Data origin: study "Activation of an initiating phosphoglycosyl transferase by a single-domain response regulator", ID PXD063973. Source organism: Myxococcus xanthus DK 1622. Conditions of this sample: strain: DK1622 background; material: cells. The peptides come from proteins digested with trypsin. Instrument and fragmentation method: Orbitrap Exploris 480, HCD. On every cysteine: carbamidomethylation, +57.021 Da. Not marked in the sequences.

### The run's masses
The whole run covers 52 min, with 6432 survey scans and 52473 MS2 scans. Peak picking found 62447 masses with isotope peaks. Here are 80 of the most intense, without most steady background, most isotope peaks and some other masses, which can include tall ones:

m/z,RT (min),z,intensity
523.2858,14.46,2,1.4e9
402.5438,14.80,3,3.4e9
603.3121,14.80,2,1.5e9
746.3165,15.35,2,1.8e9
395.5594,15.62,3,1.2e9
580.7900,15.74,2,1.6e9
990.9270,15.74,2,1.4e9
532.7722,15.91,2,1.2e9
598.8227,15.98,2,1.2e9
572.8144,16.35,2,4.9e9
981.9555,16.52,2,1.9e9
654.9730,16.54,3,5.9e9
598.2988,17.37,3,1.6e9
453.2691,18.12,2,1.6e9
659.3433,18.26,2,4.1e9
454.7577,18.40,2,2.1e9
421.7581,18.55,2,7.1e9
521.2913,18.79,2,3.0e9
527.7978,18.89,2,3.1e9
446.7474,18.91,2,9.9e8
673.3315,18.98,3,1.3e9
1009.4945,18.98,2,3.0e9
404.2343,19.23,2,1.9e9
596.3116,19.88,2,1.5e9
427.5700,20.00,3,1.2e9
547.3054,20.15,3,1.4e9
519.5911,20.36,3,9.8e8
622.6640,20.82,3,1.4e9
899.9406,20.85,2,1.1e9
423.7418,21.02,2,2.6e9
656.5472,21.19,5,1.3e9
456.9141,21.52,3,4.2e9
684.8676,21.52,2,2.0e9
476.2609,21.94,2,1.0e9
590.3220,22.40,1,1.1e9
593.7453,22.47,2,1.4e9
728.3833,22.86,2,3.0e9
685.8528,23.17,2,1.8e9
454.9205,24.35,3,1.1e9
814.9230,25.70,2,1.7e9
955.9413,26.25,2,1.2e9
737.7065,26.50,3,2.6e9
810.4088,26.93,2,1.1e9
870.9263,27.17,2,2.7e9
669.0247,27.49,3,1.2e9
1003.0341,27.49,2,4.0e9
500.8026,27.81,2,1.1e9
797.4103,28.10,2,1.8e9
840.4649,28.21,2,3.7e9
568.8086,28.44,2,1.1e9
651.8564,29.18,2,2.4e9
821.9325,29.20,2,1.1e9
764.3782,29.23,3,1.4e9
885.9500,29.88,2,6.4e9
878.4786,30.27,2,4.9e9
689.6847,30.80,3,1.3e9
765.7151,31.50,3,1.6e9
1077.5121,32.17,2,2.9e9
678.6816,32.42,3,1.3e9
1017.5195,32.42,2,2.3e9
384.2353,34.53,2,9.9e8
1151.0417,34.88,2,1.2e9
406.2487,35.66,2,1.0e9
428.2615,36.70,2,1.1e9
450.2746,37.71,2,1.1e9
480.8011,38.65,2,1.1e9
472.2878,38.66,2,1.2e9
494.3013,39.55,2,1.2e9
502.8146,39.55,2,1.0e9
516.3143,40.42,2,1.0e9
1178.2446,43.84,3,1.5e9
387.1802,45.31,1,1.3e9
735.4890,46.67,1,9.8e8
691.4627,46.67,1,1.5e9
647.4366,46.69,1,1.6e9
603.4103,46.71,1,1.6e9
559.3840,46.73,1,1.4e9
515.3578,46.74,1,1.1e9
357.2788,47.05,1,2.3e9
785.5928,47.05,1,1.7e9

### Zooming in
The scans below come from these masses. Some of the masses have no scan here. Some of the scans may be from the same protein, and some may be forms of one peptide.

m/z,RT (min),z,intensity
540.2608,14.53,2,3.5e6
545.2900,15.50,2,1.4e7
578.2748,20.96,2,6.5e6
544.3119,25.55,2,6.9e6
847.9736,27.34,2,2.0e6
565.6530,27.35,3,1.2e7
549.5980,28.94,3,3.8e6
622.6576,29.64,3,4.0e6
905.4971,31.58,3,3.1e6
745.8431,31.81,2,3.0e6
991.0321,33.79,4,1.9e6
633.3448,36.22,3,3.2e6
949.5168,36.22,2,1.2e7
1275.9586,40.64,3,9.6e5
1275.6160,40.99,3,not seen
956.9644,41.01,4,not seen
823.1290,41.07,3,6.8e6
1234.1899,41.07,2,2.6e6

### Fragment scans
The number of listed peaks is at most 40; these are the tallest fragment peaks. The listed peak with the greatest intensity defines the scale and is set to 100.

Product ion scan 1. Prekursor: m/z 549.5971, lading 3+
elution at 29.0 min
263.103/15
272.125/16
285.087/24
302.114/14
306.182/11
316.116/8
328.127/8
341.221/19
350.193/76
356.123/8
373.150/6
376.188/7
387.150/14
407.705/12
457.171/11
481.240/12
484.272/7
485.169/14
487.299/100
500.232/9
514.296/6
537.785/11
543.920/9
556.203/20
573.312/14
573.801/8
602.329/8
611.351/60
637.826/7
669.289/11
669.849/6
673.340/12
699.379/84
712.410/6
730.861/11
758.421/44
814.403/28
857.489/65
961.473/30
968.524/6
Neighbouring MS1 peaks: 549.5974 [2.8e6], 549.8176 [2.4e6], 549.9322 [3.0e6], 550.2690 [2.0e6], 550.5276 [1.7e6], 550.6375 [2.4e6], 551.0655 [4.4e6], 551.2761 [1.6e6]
Identified fragments: 487.30 (y4), 602.33 (y5), 699.38 (y6), 350.19 (y6(2+)), 814.40 (y7), 407.71 (y7(2+)), 961.47 (y8), 481.24 (y8(2+)), 537.79 (y9(2+)), 637.83 (y11(2+)), 673.34 (y12(2+)), 730.86 (y13(2+)), 302.11 (b2), 373.15 (b3), 543.92 (precursor-17(3+)), 263.10 (FD internal), 272.13 (AEA internal), 316.12 (DAE internal), 376.19 (LFD internal), 387.15 (DAEA internal)
Leading candidate: WDAEALFDPDPSKR
P(correct): 99%
Could also be: n/a

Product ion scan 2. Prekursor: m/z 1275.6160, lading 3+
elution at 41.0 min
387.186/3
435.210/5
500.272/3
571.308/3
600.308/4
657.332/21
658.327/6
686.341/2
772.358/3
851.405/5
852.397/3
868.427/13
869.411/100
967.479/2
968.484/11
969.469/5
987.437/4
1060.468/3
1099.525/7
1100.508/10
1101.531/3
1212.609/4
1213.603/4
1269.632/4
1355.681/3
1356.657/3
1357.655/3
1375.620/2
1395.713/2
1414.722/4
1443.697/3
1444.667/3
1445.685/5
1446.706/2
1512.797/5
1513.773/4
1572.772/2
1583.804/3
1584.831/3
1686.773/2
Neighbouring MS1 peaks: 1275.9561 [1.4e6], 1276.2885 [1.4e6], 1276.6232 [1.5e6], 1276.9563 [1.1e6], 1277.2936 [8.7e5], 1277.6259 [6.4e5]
Identified fragments: 600.31 (y5), 657.33 (y6), 772.36 (y7), 869.41 (y8), 435.21 (y8(2+)), 968.48 (y9), 1269.63 (y12), 1356.66 (y13), 1443.70 (y14), 1686.77 (y17), 387.19 (b4), 500.27 (b5), 571.31 (b6), 1099.53 (b11), 1212.61 (b12), 851.41 (y8-18), 1395.71 (b14-17), 1213.60 (b12 M+1), 1357.66 (y13 M+1)
Leading candidate: LSDALANGDEILSLVAGSAVNQDGASSGLMVPN[+0.9840]GPAQER
P(correct): 90%
Could also be: n/a

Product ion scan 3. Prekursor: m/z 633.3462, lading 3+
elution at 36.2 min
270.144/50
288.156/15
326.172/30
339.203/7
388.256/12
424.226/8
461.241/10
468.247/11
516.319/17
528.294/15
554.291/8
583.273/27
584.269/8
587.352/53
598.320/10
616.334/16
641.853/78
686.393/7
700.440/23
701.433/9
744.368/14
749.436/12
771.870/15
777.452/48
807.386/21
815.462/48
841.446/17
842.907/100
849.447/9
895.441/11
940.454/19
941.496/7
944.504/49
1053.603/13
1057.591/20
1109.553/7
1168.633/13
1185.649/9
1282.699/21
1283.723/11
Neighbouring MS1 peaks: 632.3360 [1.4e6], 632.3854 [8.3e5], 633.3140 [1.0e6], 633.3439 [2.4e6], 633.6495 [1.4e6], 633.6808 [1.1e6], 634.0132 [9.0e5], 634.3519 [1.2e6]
Identified fragments: 388.26 (y3), 516.32 (y4), 587.35 (y5), 700.44 (y6), 815.46 (y7), 944.50 (y8), 1057.59 (y9), 1185.65 (y11), 1282.70 (y12), 641.85 (y12(2+)), 288.16 (b3), 616.33 (b7), 841.45 (b10), 1168.63 (y11-17), 270.14 (b3-18), 598.32 (b7-18), 339.20 (PGAL internal), 468.25 (PGALE internal), 583.27 (PGALED internal)
Leading candidate: STVLSGAPGALEDIAQQLK
P(correct): 99%
Could also be: n/a

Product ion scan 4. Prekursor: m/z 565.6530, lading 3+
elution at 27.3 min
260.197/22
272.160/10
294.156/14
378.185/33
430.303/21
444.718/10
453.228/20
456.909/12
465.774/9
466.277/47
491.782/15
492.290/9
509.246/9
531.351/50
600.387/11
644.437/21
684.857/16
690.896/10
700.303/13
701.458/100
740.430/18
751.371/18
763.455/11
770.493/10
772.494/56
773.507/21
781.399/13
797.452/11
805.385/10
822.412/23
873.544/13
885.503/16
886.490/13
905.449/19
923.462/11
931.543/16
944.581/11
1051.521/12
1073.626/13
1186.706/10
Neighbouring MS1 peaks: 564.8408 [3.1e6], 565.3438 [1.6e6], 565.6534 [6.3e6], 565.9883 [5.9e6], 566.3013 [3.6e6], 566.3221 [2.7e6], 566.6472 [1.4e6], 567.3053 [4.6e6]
Identified fragments: 260.20 (y2), 430.30 (y4), 531.35 (y5), 644.44 (y6), 701.46 (y7), 772.49 (y8), 873.54 (y9), 944.58 (y10), 1073.63 (y11), 1186.71 (y12), 690.90 (y14(2+)), 740.43 (y15(2+)), 797.45 (y16(2+)), 509.25 (b5), 751.37 (b7), 822.41 (b8), 923.46 (b9), 1051.52 (b11), 805.39 (b8-17), 905.45 (b9-18), 453.23 (b9-18(2+)), 272.16 (GLT internal), 294.16 (VGH internal)
Leading candidate: TNVGHLEATAGLTGILK
P(correct): 99%
Could also be: n/a

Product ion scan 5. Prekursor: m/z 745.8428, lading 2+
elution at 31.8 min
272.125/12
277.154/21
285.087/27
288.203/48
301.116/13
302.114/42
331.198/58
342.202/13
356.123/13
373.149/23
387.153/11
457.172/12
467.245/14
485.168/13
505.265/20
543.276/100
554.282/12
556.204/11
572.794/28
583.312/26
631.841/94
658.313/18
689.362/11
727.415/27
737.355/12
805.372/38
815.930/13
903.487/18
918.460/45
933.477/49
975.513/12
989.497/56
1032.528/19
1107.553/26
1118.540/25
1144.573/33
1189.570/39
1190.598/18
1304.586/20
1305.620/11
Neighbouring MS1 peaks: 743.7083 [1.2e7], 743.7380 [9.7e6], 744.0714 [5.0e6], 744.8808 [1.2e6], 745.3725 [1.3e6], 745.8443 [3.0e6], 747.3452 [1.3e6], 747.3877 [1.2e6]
Against scan 1, the neutral mass is about 156.10 Da lighter. Recurring here: scan 1's b2 and b3. Shifted by that mass: that scan's y4 to 331.20 (y3 here), y6 to 543.28 (y5 here), y7 to 658.31 (y6 here), y8 to 805.37 (y7 here).
Identified fragments: 331.20 (y3), 543.28 (y5), 658.31 (y6), 805.37 (y7), 918.46 (y8), 989.50 (y9), 1118.54 (y10), 1189.57 (y11), 1304.59 (y12), 302.11 (b2), 373.15 (b3), 272.13 (AEA internal), 387.15 (DAEA internal)
Leading candidate: WDAEALFDPDPSK
P(correct): 99%
Could also be: n/a

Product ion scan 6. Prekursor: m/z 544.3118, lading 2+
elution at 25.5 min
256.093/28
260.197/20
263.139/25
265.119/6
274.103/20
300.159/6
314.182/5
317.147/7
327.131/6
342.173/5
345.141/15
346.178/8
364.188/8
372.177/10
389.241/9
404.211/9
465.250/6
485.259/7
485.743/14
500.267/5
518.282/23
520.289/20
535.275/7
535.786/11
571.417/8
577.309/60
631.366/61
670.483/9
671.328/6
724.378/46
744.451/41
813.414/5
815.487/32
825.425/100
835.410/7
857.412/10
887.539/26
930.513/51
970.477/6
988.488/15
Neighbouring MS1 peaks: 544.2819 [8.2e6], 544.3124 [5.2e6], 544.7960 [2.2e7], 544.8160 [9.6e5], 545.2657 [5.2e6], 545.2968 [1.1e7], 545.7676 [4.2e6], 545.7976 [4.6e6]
Identified fragments: 260.20 (y2), 571.42 (y5), 670.48 (y6), 887.54 (y8)
Leading candidate: AEGCVVLVLK
P(correct): 90%
Could also be: n/a
Probable co-eluting peptide: GTDALLEEIK/2 at m/z 544.79, with 274.10 (b3), 345.14 (b4), 389.24 (y3), 518.28 (y4), 631.37 (y5), 744.45 (y6), 815.49 (y7), 930.51 (y8)

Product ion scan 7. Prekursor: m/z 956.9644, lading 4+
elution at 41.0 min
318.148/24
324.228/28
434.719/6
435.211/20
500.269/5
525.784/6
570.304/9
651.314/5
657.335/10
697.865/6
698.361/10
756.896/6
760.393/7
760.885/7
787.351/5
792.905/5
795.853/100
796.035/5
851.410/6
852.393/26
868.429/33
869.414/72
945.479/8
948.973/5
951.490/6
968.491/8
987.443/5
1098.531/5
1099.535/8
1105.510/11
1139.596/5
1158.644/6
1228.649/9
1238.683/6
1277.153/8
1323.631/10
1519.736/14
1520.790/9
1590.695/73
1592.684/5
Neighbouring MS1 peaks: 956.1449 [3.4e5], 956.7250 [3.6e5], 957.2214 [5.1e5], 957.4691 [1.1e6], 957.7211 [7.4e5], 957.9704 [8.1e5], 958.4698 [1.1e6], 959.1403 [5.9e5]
Same neutral mass as scan 2, at another charge and at about the same time. The peaks in common include that scan's b5, b11, y6, y8, y8(2+) and y9.
Identified fragments: 657.34 (y6), 869.41 (y8), 435.21 (y8(2+)), 968.49 (y9), 500.27 (b5), 1099.54 (b11), 851.41 (y8-18), 852.39 (y8-17)
Leading candidate: LSDALANGDEILSLVAGSAVNQDGASSGLMVPN[+0.9840]GPAQER
P(correct): 55%
Could also be: n/a

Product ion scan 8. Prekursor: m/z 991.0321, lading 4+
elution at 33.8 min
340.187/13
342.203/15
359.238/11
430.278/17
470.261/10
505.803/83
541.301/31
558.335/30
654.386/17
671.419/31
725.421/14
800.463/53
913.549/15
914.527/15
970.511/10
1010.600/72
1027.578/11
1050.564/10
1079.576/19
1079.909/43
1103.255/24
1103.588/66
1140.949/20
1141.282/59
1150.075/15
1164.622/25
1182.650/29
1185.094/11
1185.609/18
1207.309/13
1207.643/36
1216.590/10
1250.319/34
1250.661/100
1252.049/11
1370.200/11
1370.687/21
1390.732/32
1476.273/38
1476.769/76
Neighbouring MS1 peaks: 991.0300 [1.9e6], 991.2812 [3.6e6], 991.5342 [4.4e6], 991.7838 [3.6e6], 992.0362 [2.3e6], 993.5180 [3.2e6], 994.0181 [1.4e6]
Identified fragments: 359.24 (y3), 430.28 (y4), 558.34 (y5), 671.42 (y6), 800.46 (y7), 913.55 (y8), 1010.60 (y9), 505.80 (y9(2+)), 1182.65 (y11), 1185.09 (y23(2+)), 1390.73 (y27(2+)), 1050.56 (y31(3+)), 1079.58 (y32(3+)), 1103.26 (y33(3+)), 1140.95 (y34(3+)), 1164.62 (y35(3+)), 1207.31 (y36(3+)), 1250.32 (y37(3+)), 342.20 (b3), 470.26 (b4), 541.30 (b5), 654.39 (b6), 725.42 (b7), 1476.27 (b30(2+)), 340.19 (PIE internal), 1079.91 (y32(3+) M+1), 1103.59 (y33(3+) M+1), 1141.28 (y34(3+) M+1), 1207.64 (y36(3+) M+1), 1250.66 (y37(3+) M+1), 1476.77 (b30(2+) M+1)
Leading candidate: VIEQALASAGLKPSQVSFVEAHGTGTSLGDPIELQALAR
P(correct): 90%
Could also be: n/a

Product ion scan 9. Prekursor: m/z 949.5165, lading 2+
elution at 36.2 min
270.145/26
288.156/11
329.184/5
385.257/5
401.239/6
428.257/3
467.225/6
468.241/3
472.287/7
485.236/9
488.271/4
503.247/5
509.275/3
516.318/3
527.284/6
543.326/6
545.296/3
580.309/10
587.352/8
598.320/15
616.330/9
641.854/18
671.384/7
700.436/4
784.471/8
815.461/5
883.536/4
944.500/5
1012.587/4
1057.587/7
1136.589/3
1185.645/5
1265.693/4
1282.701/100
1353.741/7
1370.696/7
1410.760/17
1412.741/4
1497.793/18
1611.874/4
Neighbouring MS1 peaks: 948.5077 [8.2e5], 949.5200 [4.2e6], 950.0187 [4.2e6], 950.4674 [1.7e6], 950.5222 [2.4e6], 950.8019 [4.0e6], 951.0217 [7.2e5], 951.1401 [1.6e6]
Same neutral mass as scan 3, at another charge and at about the same time. The peaks in common include that scan's y5, y6, y7, y8, y9, y11, y12 and y12(2+).
Identified fragments: 516.32 (y4), 587.35 (y5), 700.44 (y6), 815.46 (y7), 944.50 (y8), 1057.59 (y9), 1185.65 (y11), 1282.70 (y12), 641.85 (y12(2+)), 1353.74 (y13), 1410.76 (y14), 1497.79 (y15), 288.16 (b3), 401.24 (b4), 488.27 (b5), 545.30 (b6), 616.33 (b7), 270.15 (b3-18), 527.28 (b6-18), 598.32 (b7-18), 329.18 (LSGA internal)
Leading candidate: STVLSGAPGALEDIAQQLK
P(correct): 99%
Could also be: n/a
Probable co-eluting peptide: MLVEDLGSTNGTFLNDQEVLQASPLR/3 at m/z 949.81, with 385.26 (y3), 472.29 (y4), 543.33 (y5), 671.38 (y6), 784.47 (y7), 883.54 (y8)

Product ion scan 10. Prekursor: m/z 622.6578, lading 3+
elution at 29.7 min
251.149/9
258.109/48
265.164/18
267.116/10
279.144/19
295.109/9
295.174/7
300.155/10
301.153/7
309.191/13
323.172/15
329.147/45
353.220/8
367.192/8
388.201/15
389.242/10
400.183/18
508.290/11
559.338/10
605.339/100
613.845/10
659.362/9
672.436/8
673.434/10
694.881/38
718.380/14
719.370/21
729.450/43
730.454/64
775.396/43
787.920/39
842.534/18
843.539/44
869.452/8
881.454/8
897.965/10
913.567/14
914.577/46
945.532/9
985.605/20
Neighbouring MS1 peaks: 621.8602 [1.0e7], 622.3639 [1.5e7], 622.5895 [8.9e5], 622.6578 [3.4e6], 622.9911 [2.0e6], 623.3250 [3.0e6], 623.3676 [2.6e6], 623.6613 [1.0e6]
Identified fragments: 659.36 (y11(2+)), 694.88 (y12(2+)), 787.92 (y13(2+)), 869.45 (y14(2+)), 897.97 (y15(2+))
Leading candidate: AGYWADNLREPVLFSK
P(correct): 90%
Could also be: n/a
Probable co-eluting peptide: ADAAALGGLILEK/2 at m/z 621.36, with 258.11 (b3), 329.15 (b4), 389.24 (y3), 400.18 (b5), 729.45 (y7), 842.53 (y8), 913.57 (y9)

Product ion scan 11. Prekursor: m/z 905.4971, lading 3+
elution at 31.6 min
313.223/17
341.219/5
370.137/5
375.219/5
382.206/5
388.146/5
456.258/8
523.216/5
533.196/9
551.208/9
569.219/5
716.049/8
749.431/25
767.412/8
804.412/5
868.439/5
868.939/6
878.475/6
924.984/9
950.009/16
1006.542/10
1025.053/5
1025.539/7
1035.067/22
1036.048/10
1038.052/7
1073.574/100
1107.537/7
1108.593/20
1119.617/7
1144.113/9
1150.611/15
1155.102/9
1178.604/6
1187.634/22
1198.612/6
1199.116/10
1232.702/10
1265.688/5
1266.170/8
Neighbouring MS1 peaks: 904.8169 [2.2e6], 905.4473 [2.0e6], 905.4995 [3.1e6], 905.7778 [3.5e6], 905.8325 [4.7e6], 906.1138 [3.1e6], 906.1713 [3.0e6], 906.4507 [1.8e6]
Identified fragments: 456.26 (y4), 749.43 (y7), 375.22 (y7(2+)), 878.48 (y8), 1006.54 (y9), 1119.62 (y10), 1232.70 (y11), 950.01 (y18(2+)), 1035.07 (y20(2+)), 1108.59 (y21(2+)), 1144.11 (y22(2+)), 1187.63 (y23(2+)), 1265.69 (y25(2+)), 341.22 (b4), 313.22 (a4)
Leading candidate: LAGVSAFGISGTNAHVILQEPPVPSPR
P(correct): 90%
Could also be: n/a

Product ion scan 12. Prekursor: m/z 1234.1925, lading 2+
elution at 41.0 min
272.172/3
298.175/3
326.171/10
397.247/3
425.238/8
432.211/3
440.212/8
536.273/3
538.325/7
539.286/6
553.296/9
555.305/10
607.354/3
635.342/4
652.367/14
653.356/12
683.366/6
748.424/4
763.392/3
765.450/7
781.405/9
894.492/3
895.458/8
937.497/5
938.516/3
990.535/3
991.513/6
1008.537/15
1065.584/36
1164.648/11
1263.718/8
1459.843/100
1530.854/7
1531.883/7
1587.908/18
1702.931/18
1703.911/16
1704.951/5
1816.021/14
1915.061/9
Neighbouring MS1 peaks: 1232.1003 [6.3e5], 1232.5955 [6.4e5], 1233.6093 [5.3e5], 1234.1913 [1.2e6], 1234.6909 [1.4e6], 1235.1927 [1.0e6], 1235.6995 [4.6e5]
Identified fragments: 272.17 (y2), 555.31 (y4), 683.37 (y5), 1065.58 (y9), 1164.65 (y10), 1263.72 (y11), 1459.84 (y13), 1587.91 (y15), 1702.93 (y16), 1816.02 (y17), 1915.06 (y18), 440.21 (b4), 553.30 (b5), 652.37 (b6), 765.45 (b7), 937.50 (b9), 1008.54 (b10), 536.27 (b5-17), 635.34 (b6-17), 748.42 (b7-17), 990.54 (b10-18), 991.51 (b10-17), 298.18 (VPT internal), 326.17 (PDI internal), 397.25 (VVPT internal), 425.24 (PDIV internal), 538.33 (PDIVL internal)
Leading candidate: LNPDIVLDGAPVVVPTALQPWPR
P(correct): 99%
Could also be: n/a

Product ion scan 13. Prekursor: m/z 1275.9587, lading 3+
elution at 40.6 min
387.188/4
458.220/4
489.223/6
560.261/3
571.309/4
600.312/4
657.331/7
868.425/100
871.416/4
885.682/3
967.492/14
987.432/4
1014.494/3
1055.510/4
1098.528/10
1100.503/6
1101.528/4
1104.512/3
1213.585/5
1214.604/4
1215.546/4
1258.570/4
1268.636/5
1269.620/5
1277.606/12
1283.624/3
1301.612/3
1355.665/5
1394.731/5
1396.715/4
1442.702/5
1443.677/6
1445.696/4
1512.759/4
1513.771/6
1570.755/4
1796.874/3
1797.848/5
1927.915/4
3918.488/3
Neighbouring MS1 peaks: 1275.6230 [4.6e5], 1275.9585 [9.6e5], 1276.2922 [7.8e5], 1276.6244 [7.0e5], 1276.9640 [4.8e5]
Identified fragments: 600.31 (y5), 657.33 (y6), 868.43 (y8), 967.49 (y9), 1098.53 (y10), 1268.64 (y12), 1355.67 (y13), 1442.70 (y14), 1513.77 (y15), 1570.76 (y16), 1927.92 (y19), 387.19 (b4), 571.31 (b6), 987.43 (b10), 1100.50 (b11), 1213.59 (b12), 1512.76 (b15), 1283.62 (b13-17), 1269.62 (precursor-18(3+))
Leading candidate: LSDALAN[+0.9840]GDEILSLVAGSAVNQDGASSGLMVPNGPAQER as its M+1 isotope
P(correct): 90%
Could also be: n/a

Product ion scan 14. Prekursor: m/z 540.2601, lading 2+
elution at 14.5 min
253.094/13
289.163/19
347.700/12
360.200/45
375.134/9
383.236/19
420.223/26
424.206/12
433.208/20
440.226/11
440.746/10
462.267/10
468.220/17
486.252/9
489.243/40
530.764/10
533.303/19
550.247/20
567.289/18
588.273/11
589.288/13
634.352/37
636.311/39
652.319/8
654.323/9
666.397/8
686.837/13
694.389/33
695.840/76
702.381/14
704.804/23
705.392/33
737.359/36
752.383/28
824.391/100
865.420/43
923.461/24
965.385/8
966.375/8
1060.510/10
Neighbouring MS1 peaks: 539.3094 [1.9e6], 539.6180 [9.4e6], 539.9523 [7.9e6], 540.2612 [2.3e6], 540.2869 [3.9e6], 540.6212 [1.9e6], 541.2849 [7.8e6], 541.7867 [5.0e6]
Identified fragments: 462.27 (y4), 533.30 (y5), 634.35 (y6), 705.39 (y7), 865.42 (y8), 375.13 (b3), 424.21 (y8-18(2+))
Leading candidate: DVCATASLSR
P(correct): 99%
Could also be: n/a
Probable co-eluting peptide: LLSKDHVSTFEAGGR/3 at m/z 539.62, with 289.16 (y3), 360.20 (y4), 489.24 (y5), 636.31 (y6), 694.39 (b6), 737.36 (y7), 824.39 (y8), 923.46 (y9), 1060.51 (y10)

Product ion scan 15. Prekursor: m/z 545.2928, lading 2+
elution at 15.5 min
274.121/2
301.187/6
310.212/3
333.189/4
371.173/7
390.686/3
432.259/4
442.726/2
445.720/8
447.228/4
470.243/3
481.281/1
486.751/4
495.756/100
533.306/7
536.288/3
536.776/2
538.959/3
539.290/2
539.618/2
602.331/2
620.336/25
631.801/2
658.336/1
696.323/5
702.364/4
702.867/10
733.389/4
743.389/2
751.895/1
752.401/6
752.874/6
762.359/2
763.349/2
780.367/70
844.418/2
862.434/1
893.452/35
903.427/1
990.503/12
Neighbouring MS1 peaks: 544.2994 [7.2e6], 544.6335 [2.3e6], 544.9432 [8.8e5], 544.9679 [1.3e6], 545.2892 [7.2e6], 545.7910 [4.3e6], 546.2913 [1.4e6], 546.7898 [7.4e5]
Identified fragments: 333.19 (y3), 432.26 (y4), 533.31 (y5), 620.34 (y6), 780.37 (y7), 390.69 (y7(2+)), 893.45 (y8), 447.23 (y8(2+)), 990.50 (y9), 495.76 (y9(2+)), 310.21 (b3), 470.24 (b4), 602.33 (y6-18), 762.36 (y7-18), 486.75 (y9-18(2+)), 536.29 (precursor-18(2+)), 536.78 (precursor-17(2+)), 274.12 (IC internal), 371.17 (PIC internal)
Leading candidate: VPICSTVTGR
P(correct): 90%
Could also be: n/a

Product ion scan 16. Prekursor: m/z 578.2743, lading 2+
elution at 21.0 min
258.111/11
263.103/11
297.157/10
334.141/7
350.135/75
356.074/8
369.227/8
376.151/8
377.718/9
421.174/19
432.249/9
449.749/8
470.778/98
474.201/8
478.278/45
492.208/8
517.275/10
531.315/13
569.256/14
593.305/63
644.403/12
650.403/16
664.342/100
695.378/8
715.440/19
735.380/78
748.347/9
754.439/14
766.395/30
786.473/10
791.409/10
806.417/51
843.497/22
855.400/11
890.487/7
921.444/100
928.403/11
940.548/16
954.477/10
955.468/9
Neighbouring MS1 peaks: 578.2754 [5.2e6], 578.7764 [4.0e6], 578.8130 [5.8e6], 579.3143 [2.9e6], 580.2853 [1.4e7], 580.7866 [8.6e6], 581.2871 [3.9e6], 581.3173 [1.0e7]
Identified fragments: 478.28 (y4), 593.31 (y5), 297.16 (y5(2+)), 664.34 (y6), 735.38 (y7), 806.42 (y8), 921.44 (y9), 350.14 (b3), 421.17 (b4), 492.21 (b5), 474.20 (b5-18), 258.11 (DAA internal), 263.10 (FD internal), 334.14 (FDA internal)
Leading candidate: SFDAAAN[+0.9840]GFVR
P(correct): 99%
Could also be: n/a

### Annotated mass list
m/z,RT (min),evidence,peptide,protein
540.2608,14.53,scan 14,DVCATASLSR,Polyketide synthase (Q1D3S7)
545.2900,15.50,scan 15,VPICSTVTGR,Polyketide synthase (Q1D3S7)
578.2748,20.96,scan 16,SFDAAAN[+0.9840]GFVR,Polyketide synthase (Q1D3S7)
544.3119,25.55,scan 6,AEGCVVLVLK,Polyketide synthase (Q1D3S7)
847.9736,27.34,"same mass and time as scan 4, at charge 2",TNVGHLEATAGLTGILK,Polyketide synthase (Q1D3S7)
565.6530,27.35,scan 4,TNVGHLEATAGLTGILK,Polyketide synthase (Q1D3S7)
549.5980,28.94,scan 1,WDAEALFDPDPSKR,Polyketide synthase (Q1D3S7)
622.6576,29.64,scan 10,AGYWADNLREPVLFSK,Polyketide synthase (Q1D3S7)
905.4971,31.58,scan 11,LAGVSAFGISGTNAHVILQEPPVPSPR,Polyketide synthase (Q1D3S7)
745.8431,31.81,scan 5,WDAEALFDPDPSK,Polyketide synthase (Q1D3S7)
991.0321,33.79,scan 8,VIEQALASAGLKPSQVSFVEAHGTGTSLGDPIELQALAR,Polyketide synthase (Q1D3S7)
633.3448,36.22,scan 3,STVLSGAPGALEDIAQQLK,Polyketide synthase (Q1D3S7)
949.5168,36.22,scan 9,STVLSGAPGALEDIAQQLK,Polyketide synthase (Q1D3S7)
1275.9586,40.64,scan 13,LSDALAN[+0.9840]GDEILSLVAGSAVNQDGASSGLMVPNGPAQER as its M+1 isotope,Polyketide synthase (Q1D3S7)
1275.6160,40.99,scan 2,LSDALANGDEILSLVAGSAVNQDGASSGLMVPN[+0.9840]GPAQER,Polyketide synthase (Q1D3S7)
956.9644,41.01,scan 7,LSDALANGDEILSLVAGSAVNQDGASSGLMVPN[+0.9840]GPAQER (uncertain),"Polyketide synthase (Q1D3S7), if the peptide is right"
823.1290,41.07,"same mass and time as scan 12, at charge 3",LNPDIVLDGAPVVVPTALQPWPR,Polyketide synthase (Q1D3S7)
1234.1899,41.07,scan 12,LNPDIVLDGAPVVVPTALQPWPR,Polyketide synthase (Q1D3S7)

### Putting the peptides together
- Scans 1, 2, 3, 4, 5, 6, 8, 9, 10, 11, 12, 13, 14, 15 and 16: 13 peptides of Polyketide synthase (MXAN_4528, Q1D3S7). These scans cover residues 77-90, 262-282, 284-361, 380-396, 415-437, 443-469, 511-520, 727-745, 786-795 and 804-819 of its 1857 residues. Scan 7 may belong here too.